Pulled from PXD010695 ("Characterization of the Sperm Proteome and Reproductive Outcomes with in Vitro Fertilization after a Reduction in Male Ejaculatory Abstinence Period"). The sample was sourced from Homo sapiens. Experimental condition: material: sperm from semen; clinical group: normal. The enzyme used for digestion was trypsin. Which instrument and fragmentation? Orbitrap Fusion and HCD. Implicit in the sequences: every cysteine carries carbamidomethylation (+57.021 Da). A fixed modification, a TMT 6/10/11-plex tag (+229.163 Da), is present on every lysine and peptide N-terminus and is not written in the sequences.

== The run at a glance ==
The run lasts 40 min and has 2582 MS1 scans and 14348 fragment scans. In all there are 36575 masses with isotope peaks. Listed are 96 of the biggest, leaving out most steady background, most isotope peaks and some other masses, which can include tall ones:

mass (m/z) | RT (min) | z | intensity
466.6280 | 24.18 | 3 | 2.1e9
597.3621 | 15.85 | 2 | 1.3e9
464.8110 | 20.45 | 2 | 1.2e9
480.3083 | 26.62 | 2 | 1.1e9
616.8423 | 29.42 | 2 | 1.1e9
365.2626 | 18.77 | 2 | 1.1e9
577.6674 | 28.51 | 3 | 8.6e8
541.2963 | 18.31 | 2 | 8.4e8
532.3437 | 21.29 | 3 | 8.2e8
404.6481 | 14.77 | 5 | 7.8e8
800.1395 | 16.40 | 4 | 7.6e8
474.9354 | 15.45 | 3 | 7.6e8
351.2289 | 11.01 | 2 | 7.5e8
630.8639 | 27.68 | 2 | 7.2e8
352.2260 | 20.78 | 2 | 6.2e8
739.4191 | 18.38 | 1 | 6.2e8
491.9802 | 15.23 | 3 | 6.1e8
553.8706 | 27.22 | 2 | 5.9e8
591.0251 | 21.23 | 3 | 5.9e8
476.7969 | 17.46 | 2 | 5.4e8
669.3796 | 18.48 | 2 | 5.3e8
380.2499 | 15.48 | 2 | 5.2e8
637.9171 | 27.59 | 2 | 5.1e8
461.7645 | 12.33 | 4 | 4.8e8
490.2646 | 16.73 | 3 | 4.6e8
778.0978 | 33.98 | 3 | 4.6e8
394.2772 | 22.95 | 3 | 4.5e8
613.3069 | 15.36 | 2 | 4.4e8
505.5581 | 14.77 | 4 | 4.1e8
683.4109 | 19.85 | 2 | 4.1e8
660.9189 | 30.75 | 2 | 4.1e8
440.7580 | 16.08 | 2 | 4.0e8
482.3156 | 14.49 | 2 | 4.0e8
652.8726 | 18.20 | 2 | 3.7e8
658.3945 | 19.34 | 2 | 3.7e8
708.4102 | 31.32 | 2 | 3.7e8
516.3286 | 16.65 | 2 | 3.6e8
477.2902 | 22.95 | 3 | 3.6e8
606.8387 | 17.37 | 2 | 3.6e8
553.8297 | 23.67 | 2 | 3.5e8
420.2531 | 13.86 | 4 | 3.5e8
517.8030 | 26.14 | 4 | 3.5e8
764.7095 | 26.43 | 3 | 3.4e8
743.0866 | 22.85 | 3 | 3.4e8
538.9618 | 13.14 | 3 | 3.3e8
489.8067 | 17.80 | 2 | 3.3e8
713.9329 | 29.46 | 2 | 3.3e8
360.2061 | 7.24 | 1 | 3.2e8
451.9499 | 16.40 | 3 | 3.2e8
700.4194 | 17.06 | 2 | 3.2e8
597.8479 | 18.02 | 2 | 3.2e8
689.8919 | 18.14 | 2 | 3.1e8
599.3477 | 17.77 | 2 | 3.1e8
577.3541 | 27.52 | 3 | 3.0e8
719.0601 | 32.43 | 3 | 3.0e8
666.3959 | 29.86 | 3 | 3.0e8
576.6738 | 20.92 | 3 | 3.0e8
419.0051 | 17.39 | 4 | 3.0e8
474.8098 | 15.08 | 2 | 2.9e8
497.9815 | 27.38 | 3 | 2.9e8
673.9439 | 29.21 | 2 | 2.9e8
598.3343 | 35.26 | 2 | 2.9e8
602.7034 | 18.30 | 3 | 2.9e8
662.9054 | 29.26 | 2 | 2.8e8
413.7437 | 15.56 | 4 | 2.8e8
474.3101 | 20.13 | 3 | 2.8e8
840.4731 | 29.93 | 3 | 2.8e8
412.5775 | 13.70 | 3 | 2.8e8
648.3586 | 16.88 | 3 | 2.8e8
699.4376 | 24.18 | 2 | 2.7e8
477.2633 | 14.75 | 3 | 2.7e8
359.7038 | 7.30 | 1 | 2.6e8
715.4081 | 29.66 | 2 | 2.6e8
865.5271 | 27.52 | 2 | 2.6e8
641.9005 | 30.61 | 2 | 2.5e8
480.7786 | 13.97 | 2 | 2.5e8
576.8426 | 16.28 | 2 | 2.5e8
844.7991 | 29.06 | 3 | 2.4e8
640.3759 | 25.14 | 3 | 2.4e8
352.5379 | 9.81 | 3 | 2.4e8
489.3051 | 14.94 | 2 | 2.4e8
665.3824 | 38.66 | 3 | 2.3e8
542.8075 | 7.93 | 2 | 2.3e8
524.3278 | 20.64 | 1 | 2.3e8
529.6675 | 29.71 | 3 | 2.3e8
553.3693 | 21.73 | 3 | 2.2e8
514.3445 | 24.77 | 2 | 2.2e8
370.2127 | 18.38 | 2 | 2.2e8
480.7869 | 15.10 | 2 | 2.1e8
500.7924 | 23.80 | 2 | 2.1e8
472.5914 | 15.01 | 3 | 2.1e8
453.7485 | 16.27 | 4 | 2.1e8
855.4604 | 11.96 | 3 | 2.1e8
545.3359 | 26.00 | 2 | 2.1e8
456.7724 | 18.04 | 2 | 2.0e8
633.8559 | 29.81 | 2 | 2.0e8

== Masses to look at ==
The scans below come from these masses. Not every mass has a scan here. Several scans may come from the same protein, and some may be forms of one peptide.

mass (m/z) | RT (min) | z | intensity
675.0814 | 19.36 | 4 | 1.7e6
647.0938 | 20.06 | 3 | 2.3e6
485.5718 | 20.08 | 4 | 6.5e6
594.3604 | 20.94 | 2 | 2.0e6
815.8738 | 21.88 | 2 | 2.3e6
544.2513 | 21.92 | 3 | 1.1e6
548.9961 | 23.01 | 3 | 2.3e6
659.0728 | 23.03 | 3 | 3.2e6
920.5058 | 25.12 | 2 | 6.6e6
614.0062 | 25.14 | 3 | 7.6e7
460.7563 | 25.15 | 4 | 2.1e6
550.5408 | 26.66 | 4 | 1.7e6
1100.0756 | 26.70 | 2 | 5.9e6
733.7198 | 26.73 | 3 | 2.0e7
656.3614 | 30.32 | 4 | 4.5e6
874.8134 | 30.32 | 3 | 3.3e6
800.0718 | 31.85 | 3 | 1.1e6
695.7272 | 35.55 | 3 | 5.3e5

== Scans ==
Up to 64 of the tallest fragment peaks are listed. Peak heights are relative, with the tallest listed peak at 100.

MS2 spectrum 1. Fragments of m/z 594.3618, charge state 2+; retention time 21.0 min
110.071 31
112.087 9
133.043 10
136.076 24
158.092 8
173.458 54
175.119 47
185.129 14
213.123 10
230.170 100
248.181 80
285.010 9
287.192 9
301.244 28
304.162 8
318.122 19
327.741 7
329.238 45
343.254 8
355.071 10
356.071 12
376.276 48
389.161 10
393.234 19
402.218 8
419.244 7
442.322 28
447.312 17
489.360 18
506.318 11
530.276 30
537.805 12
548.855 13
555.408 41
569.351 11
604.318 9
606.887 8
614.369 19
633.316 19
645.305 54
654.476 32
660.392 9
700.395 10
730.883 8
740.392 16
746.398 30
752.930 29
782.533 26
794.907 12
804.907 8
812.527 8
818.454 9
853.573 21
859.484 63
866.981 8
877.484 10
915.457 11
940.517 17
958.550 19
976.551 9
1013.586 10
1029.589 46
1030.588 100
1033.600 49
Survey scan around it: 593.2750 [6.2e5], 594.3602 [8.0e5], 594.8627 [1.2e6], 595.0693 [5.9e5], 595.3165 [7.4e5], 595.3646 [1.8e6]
Call: VIIVQACR - almost certain
Protein: Caspase-4 (CASP4, P49662) (or a close relative)
Annotation: 175.119 -> y1; 633.316 -> y5; 746.398 -> y6; 859.484 -> y7; 329.238 -> b1; 442.322 -> b2; 555.408 -> b3; 654.476 -> b4; 782.533 -> b5; 853.573 -> b6; 158.092 -> y1-NH3; 318.122 -> y2-NH3; 389.161 -> y3-NH3; 301.244 -> a1; 112.087 -> immonium R-NH3; 133.043 -> immonium C(cam); 230.170 -> tag ion

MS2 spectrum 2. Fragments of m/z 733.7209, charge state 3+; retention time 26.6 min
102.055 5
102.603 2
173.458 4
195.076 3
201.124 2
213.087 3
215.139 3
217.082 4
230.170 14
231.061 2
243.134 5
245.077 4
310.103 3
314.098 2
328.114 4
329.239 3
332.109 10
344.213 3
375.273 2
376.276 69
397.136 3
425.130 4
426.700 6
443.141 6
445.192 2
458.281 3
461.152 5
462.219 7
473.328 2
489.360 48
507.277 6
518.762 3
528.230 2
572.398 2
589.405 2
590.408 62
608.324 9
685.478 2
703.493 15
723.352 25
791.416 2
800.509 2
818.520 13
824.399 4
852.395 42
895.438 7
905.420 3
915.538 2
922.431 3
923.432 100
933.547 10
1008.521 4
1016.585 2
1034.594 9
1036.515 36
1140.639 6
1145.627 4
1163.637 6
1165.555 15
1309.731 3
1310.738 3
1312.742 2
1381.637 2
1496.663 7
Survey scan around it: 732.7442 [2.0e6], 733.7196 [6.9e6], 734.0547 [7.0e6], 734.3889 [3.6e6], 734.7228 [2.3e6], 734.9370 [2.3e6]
Call: NYTDEAIETDDLTIK - almost certain
Protein: Proteasome subunit alpha type-7 (PSMA7, O14818)
Annotation: 376.276 -> y1; 489.360 -> y2; 590.408 -> y3; 703.493 -> y4; 818.520 -> y5; 933.547 -> y6; 1034.594 -> y7; 1163.637 -> y8; 344.213 -> b1; 507.277 -> b2; 608.324 -> b3; 723.352 -> b4; 852.395 -> b5; 923.432 -> b6; 1036.515 -> b7; 1165.555 -> b8; 1381.637 -> b10; 1496.663 -> b11; 572.398 -> y3-H2O; 685.478 -> y4-H2O; 800.509 -> y5-H2O; 915.538 -> y6-H2O; 1016.585 -> y7-H2O; 1145.627 -> y8-H2O; 905.420 -> b6-H2O; 824.399 -> a5; 895.438 -> a6; 1008.521 -> a7; 215.139 -> int LT; 217.082 -> int TD; 231.061 -> int DD; 243.134 -> int IE; 245.077 -> int DE; 314.098 -> int TDD-H2O; 332.109 -> int TDD; 445.192 -> int TDDL; 461.152 -> int ETDD; 102.055 -> immonium E; 230.170 -> tag ion

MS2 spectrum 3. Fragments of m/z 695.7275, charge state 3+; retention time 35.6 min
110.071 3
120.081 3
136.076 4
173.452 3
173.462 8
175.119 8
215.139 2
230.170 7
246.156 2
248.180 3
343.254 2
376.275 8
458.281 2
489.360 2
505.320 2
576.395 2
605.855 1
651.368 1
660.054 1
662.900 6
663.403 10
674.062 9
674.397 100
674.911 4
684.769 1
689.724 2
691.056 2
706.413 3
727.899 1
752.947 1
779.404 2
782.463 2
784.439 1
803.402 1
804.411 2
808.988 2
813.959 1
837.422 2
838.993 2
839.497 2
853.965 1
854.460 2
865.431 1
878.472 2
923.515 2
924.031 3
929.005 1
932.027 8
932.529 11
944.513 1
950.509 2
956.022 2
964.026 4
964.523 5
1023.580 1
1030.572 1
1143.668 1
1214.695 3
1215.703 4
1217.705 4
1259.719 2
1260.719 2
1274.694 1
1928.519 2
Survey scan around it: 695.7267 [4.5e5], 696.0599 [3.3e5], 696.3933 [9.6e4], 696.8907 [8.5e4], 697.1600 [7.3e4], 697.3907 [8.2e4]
Call: DLTDYLM(+15.99)KILTER - more likely than not
Protein: Actin, cytoplasmic 2 (ACTG1, P63261) (or a close relative), if the peptide is right
Annotation: 175.119 -> y1; 706.413 -> y9^2+; 458.281 -> b2; 837.422 -> b5; 950.509 -> b6; 727.899 -> b8^2+; 784.439 -> b9^2+; 956.022 -> b12^2+; 674.397 -> precursor-CH4SO^3+; 689.724 -> precursor-H2O^3+; 136.076 -> immonium Y; 230.170 -> tag ion

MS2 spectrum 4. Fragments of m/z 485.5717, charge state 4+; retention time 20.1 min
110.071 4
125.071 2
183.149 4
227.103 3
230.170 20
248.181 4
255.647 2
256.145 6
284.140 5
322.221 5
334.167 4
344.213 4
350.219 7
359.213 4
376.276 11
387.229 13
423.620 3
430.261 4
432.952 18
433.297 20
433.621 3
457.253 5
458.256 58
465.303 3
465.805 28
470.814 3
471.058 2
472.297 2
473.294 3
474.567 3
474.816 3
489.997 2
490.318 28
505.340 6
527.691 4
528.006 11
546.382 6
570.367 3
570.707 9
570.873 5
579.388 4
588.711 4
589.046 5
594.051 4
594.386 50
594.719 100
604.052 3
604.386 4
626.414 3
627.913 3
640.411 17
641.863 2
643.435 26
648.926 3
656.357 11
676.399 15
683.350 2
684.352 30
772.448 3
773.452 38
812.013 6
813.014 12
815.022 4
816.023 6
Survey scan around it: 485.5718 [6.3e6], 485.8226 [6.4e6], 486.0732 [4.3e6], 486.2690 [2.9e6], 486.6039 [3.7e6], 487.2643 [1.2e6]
Call: EITKPLRPLGK - almost certain
Protein: Eukaryotic translation initiation factor 4 gamma 1 (EIF4G1, Q04637)
Annotation: 376.276 -> y1; 433.297 -> y2; 546.382 -> y3; 643.435 -> y4; 322.221 -> y4^2+; 505.340 -> y7^2+; 489.997 -> y9^3+; 527.691 -> y10^3+; 359.213 -> b1; 472.297 -> b2; 465.805 -> b4^2+; 570.873 -> b6^2+; 648.926 -> b7^2+; 432.952 -> b7^3+; 465.303 -> b8^3+; 626.414 -> y4-NH3; 640.411 -> b7-NH3^2+; 230.170 -> tag ion

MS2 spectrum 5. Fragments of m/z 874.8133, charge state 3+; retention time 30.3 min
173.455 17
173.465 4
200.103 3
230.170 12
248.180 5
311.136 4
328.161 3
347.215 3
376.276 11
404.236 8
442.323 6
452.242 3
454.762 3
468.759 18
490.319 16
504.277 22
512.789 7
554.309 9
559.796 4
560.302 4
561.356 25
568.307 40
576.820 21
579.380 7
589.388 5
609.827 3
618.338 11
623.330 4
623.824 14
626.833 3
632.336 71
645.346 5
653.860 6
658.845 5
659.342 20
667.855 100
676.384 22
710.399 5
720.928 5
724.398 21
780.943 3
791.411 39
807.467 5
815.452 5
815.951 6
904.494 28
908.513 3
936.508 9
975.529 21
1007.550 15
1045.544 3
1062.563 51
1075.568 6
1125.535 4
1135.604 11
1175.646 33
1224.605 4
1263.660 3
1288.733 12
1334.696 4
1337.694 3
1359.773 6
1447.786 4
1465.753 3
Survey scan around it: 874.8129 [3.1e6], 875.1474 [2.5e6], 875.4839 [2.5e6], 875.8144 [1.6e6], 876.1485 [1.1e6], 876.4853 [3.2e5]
Call: LVHNNEAQQAIISALDDANK - almost certain
Protein: Outer dynein arm-docking complex subunit 4 (ODAD4, Q96NG3)
Annotation: 376.276 -> y1; 490.319 -> y2; 561.356 -> y3; 676.384 -> y4; 791.411 -> y5; 904.494 -> y6; 975.529 -> y7; 1062.563 -> y8; 1175.646 -> y9; 1288.733 -> y10; 1359.773 -> y11; 442.323 -> b2; 579.380 -> b3; 347.215 -> b4^2+; 807.467 -> b5; 404.236 -> b5^2+; 936.508 -> b6; 468.759 -> b6^2+; 1007.550 -> b7; 504.277 -> b7^2+; 1135.604 -> b8; 568.307 -> b8^2+; 1263.660 -> b9; 632.336 -> b9^2+; 1334.696 -> b10; 667.855 -> b10^2+; 1447.786 -> b11; 724.398 -> b11^2+; 780.943 -> b12^2+; 1045.544 -> y8-NH3; 559.796 -> b8-NH3^2+; 623.330 -> b9-H2O^2+; 623.824 -> b9-NH3^2+; 658.845 -> b10-H2O^2+; 659.342 -> b10-NH3^2+; 815.452 -> b13-H2O^2+; 908.513 -> a6; 200.103 -> int AQ; 328.161 -> int AQQ; 230.170 -> tag ion; 560.302 -> b8-NH3^2+ isotope; 815.951 -> b13-H2O^2+ isotope

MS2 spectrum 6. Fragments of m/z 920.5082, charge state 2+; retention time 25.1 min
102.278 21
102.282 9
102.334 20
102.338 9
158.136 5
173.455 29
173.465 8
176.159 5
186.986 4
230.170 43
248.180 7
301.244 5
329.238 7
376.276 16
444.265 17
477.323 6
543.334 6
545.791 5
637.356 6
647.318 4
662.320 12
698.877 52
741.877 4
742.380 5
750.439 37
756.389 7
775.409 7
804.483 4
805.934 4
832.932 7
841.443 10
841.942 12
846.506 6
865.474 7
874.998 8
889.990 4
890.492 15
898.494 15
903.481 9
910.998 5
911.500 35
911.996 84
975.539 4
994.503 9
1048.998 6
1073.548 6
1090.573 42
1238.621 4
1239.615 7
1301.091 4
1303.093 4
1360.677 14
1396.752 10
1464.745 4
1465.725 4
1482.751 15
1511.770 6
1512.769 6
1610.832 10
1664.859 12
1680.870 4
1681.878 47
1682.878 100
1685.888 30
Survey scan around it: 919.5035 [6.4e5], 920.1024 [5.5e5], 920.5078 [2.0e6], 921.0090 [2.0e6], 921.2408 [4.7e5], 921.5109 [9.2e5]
Call: VDVFREDLCTK - almost certain
Protein: Proteasome activator complex subunit 1 (PSME1, Q06323)
Annotation: 376.276 -> y1; 477.323 -> y2; 637.356 -> y3; 750.439 -> y4; 865.474 -> y5; 994.503 -> y6; 1396.752 -> y9; 698.877 -> y9^2+; 1511.770 -> y10; 756.389 -> y10^2+; 329.238 -> b1; 444.265 -> b2; 543.334 -> b3; 846.506 -> b5; 975.539 -> b6; 1090.573 -> b7; 545.791 -> b7^2+; 1464.745 -> b10; 1073.548 -> b7-NH3; 301.244 -> a1; 911.500 -> precursor-H2O^2+; 911.996 -> precursor-NH3^2+; 230.170 -> tag ion; 1512.769 -> y10 isotope

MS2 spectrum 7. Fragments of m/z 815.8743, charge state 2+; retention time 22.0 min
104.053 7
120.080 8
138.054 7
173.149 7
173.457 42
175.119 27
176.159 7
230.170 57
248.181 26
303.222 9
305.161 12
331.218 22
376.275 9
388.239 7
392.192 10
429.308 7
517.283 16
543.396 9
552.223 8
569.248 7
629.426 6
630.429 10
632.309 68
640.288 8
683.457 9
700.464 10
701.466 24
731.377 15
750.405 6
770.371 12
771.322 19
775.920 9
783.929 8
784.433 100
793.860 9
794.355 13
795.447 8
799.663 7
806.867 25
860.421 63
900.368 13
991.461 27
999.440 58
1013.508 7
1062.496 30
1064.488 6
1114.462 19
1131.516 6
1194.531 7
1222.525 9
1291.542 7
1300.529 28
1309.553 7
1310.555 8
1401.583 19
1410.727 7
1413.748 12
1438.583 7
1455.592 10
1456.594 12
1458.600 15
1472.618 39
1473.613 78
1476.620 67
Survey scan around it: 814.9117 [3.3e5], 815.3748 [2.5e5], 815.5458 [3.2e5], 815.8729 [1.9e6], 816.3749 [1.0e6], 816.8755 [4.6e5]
Call: TGEDVEMACSFR - almost certain
Protein: V-set and transmembrane domain-containing protein 2-like protein (VSTM2L, Q96N03)
Annotation: 175.119 -> y1; 569.248 -> y4; 640.288 -> y5; 771.322 -> y6; 900.368 -> y7; 999.440 -> y8; 1114.462 -> y9; 1300.529 -> y11; 331.218 -> b1; 388.239 -> b2; 517.283 -> b3; 632.309 -> b4; 731.377 -> b5; 860.421 -> b6; 991.461 -> b7; 1062.496 -> b8; 1222.525 -> b9; 1309.553 -> b10; 305.161 -> y2-NH3; 392.192 -> y3-NH3; 552.223 -> y4-NH3; 1291.542 -> b10-H2O; 303.222 -> a1; 1194.531 -> a9; 806.867 -> precursor-H2O^2+; 104.053 -> immonium M; 120.080 -> immonium F; 230.170 -> tag ion; 1310.555 -> b10 isotope

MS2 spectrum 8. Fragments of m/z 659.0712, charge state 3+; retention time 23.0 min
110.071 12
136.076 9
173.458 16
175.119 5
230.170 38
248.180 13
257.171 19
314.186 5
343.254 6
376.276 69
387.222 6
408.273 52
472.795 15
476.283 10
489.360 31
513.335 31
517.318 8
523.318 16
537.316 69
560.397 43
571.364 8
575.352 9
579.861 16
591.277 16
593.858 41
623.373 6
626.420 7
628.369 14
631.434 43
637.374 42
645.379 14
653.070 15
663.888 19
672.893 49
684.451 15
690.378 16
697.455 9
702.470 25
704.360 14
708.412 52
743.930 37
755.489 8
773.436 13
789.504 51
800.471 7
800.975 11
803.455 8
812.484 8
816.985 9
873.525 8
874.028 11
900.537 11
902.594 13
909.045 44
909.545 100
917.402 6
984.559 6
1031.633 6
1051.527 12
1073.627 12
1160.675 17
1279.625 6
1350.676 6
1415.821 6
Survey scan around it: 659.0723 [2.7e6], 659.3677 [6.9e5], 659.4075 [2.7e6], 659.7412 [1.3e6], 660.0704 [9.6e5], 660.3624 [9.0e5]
Call: LKDEEISAAAIK - almost certain
Protein: Rho-associated protein kinase 2 (ROCK2, O75116)
Annotation: 376.276 -> y1; 489.360 -> y2; 560.397 -> y3; 631.434 -> y4; 702.470 -> y5; 789.504 -> y6; 902.594 -> y7; 1031.633 -> y8; 1160.675 -> y9; 816.985 -> y11^2+; 343.254 -> b1; 408.273 -> b3^2+; 472.795 -> b4^2+; 1073.627 -> b5; 537.316 -> b5^2+; 593.858 -> b6^2+; 637.374 -> b7^2+; 672.893 -> b8^2+; 1415.821 -> b9; 708.412 -> b9^2+; 743.930 -> b10^2+; 800.471 -> b11^2+; 628.369 -> b7-H2O^2+; 663.888 -> b8-H2O^2+; 653.070 -> precursor-H2O^3+; 230.170 -> tag ion; 800.975 -> b11^2+ isotope

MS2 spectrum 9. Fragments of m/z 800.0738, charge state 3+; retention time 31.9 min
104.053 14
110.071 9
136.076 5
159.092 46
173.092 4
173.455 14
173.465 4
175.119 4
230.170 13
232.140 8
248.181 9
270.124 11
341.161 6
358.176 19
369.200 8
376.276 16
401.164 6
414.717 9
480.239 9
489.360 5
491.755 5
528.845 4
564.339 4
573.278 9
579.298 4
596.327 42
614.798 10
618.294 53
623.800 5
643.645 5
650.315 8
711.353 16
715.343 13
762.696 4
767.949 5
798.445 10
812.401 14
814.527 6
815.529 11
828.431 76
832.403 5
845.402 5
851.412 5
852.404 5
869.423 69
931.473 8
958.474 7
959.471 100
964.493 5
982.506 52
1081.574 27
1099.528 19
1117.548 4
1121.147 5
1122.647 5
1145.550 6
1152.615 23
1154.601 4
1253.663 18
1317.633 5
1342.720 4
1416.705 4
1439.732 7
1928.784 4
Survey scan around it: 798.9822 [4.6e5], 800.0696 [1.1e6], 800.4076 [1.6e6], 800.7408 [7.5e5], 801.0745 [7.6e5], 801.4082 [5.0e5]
Call: DASDPLMWTAVIGTN(+0.98)NIHGR - almost certain
Protein: Transmembrane protease serine 12 (TMPRSS12, Q86WS5)
Annotation: 175.119 -> y1; 232.140 -> y2; 369.200 -> y3; 596.327 -> y5; 711.353 -> y6; 812.401 -> y7; 869.423 -> y8; 982.506 -> y9; 491.755 -> y9^2+; 1081.574 -> y10; 1152.615 -> y11; 1253.663 -> y12; 1439.732 -> y13; 618.294 -> b4; 715.343 -> b5; 828.431 -> b6; 959.471 -> b7; 1145.550 -> b8; 1317.633 -> b10; 1416.705 -> b11; 579.298 -> y5-NH3; 851.412 -> y8-H2O; 852.404 -> y8-NH3; 964.493 -> y9-H2O; 931.473 -> a7; 1117.548 -> a8; 173.092 -> int TA; 104.053 -> immonium M; 110.071 -> immonium H; 159.092 -> immonium W; 230.170 -> tag ion

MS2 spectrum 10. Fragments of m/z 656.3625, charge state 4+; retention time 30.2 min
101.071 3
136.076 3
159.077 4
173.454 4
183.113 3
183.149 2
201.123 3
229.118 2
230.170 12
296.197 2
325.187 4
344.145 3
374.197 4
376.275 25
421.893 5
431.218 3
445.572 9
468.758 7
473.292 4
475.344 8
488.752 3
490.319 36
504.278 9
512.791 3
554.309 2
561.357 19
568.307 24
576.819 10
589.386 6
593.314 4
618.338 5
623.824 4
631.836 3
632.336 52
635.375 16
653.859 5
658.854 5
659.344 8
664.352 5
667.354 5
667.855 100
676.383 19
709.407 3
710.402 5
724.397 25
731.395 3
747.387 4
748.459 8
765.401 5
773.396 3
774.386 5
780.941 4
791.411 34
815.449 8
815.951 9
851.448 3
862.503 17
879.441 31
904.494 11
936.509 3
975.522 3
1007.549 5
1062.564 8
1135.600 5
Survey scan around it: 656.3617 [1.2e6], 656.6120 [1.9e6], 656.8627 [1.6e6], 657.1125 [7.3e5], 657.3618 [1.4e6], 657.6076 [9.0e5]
The same neutral mass as scan 5, at another charge and at about the same time. The peaks in common include that scan's b12^2+, y1, y2, y3, y4, y5, y6 and y8.
Call: LVHNNEAQQAIISALDDANK - almost certain
Protein: Outer dynein arm-docking complex subunit 4 (ODAD4, Q96NG3)
Annotation: 376.275 -> y1; 490.319 -> y2; 561.357 -> y3; 676.383 -> y4; 791.411 -> y5; 904.494 -> y6; 1062.564 -> y8; 936.509 -> b6; 468.758 -> b6^2+; 1007.549 -> b7; 504.278 -> b7^2+; 1135.600 -> b8; 568.307 -> b8^2+; 632.336 -> b9^2+; 667.855 -> b10^2+; 724.397 -> b11^2+; 780.941 -> b12^2+; 473.292 -> y2-NH3; 773.396 -> y5-H2O; 774.386 -> y5-NH3; 623.824 -> b9-NH3^2+; 658.854 -> b10-H2O^2+; 815.449 -> b13-H2O^2+; 159.077 -> int SA; 183.113 -> int IS-H2O; 201.123 -> int IS; 229.118 -> int LD; 344.145 -> int LDD; 101.071 -> immonium Q; 230.170 -> tag ion; 815.951 -> b13-H2O^2+ isotope

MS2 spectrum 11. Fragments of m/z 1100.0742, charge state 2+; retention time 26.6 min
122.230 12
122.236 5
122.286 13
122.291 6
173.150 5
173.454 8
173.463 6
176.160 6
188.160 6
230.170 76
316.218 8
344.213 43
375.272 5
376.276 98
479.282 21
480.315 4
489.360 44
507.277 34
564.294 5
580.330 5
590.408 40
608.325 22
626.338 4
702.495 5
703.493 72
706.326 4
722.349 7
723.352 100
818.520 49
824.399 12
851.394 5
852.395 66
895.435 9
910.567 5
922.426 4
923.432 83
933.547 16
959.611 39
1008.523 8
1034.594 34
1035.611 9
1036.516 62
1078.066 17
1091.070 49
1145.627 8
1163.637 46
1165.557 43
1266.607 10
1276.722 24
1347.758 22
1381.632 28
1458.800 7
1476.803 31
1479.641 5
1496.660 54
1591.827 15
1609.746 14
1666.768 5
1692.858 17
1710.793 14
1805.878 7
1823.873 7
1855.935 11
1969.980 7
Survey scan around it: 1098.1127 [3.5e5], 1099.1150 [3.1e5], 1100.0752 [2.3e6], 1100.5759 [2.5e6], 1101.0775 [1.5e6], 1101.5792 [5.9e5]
Same neutral mass as scan 2, at another charge and at about the same time. Shared peaks include that scan's y1, y2, y3, y4, y5, y6, y7 and y8.
Call: NYTDEAIETDDLTIK - almost certain
Protein: Proteasome subunit alpha type-7 (PSMA7, O14818)
Annotation: 376.276 -> y1; 489.360 -> y2; 590.408 -> y3; 703.493 -> y4; 818.520 -> y5; 933.547 -> y6; 1034.594 -> y7; 1163.637 -> y8; 1276.722 -> y9; 1347.758 -> y10; 1476.803 -> y11; 1591.827 -> y12; 1855.935 -> y14; 344.213 -> b1; 507.277 -> b2; 608.325 -> b3; 723.352 -> b4; 852.395 -> b5; 923.432 -> b6; 1036.516 -> b7; 1165.557 -> b8; 1266.607 -> b9; 1381.632 -> b10; 1496.660 -> b11; 1609.746 -> b12; 1710.793 -> b13; 1823.873 -> b14; 1145.627 -> y8-H2O; 1458.800 -> y11-H2O; 706.326 -> b4-NH3; 1479.641 -> b11-NH3; 1805.878 -> b14-H2O; 316.218 -> a1; 479.282 -> a2; 580.330 -> a3; 824.399 -> a5; 895.435 -> a6; 1008.523 -> a7; 1091.070 -> precursor-H2O^2+; 230.170 -> tag ion

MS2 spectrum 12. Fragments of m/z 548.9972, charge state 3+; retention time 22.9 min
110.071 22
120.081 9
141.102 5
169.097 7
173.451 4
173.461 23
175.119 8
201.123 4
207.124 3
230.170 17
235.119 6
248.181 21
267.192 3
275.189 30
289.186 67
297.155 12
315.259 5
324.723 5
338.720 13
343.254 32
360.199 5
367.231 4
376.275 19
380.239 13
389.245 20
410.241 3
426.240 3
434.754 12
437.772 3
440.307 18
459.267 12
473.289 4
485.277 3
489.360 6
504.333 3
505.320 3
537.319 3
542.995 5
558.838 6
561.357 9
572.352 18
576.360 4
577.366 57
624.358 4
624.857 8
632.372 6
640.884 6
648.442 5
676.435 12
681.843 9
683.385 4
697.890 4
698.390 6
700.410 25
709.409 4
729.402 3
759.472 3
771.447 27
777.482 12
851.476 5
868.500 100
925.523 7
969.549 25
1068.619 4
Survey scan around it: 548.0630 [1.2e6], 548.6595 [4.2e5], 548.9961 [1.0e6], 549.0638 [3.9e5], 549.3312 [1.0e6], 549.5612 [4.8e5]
Call: LPHVTPAQIVNAR - almost certain
Protein: Radial spoke head protein 6 homolog A (RSPH6A, Q9H0K4)
Annotation: 175.119 -> y1; 360.199 -> y3; 459.267 -> y4; 572.352 -> y5; 700.410 -> y6; 771.447 -> y7; 868.500 -> y8; 434.754 -> y8^2+; 969.549 -> y9; 485.277 -> y9^2+; 1068.619 -> y10; 343.254 -> b1; 440.307 -> b2; 577.366 -> b3; 289.186 -> b3^2+; 676.435 -> b4; 338.720 -> b4^2+; 777.482 -> b5; 389.245 -> b5^2+; 437.772 -> b6^2+; 473.289 -> b7^2+; 537.319 -> b8^2+; 683.385 -> y6-NH3; 851.476 -> y8-NH3; 426.240 -> y8-NH3^2+; 759.472 -> b5-H2O; 380.239 -> b5-H2O^2+; 315.259 -> a1; 648.442 -> a4; 542.995 -> precursor-H2O^3+; 141.102 -> int PA-CO; 169.097 -> int PA; 201.123 -> int VT; 207.124 -> int PH-CO; 235.119 -> int PH; 297.155 -> int PAQ; 410.241 -> int PAQI; 110.071 -> immonium H; 230.170 -> tag ion

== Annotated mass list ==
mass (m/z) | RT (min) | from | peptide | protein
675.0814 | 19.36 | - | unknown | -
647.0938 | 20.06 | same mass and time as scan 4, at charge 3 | EITKPLRPLGK | EIF4G1
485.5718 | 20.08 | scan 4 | EITKPLRPLGK | EIF4G1
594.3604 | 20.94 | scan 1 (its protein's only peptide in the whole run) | VIIVQACR | CASP4 (or a close relative) (rests on one peptide)
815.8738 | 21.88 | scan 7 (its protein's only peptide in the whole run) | TGEDVEMACSFR | VSTM2L (rests on one peptide)
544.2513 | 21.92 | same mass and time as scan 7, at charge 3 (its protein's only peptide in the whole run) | TGEDVEMACSFR | VSTM2L (rests on one peptide)
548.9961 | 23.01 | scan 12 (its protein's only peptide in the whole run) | LPHVTPAQIVNAR | RSPH6A (rests on one peptide)
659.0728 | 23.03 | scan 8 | LKDEEISAAAIK | ROCK2
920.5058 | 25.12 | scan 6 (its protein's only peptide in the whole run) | VDVFREDLCTK | PSME1 (rests on one peptide)
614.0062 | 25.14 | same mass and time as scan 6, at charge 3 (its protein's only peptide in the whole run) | VDVFREDLCTK | PSME1 (rests on one peptide)
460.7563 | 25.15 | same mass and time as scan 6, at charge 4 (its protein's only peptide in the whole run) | VDVFREDLCTK | PSME1 (rests on one peptide)
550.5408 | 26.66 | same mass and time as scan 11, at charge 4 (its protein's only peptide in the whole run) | NYTDEAIETDDLTIK | PSMA7 (rests on one peptide)
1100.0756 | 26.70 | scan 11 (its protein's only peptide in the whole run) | NYTDEAIETDDLTIK | PSMA7 (rests on one peptide)
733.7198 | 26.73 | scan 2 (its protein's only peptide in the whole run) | NYTDEAIETDDLTIK | PSMA7 (rests on one peptide)
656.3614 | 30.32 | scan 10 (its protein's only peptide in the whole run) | LVHNNEAQQAIISALDDANK | ODAD4 (rests on one peptide)
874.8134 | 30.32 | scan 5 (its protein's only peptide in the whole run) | LVHNNEAQQAIISALDDANK | ODAD4 (rests on one peptide)
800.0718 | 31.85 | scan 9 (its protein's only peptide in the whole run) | DASDPLMWTAVIGTN(+0.98)NIHGR | TMPRSS12 (rests on one peptide)
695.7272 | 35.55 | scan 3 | DLTDYLM(+15.99)KILTER (uncertain) | ACTG1 (or a close relative), if the peptide is right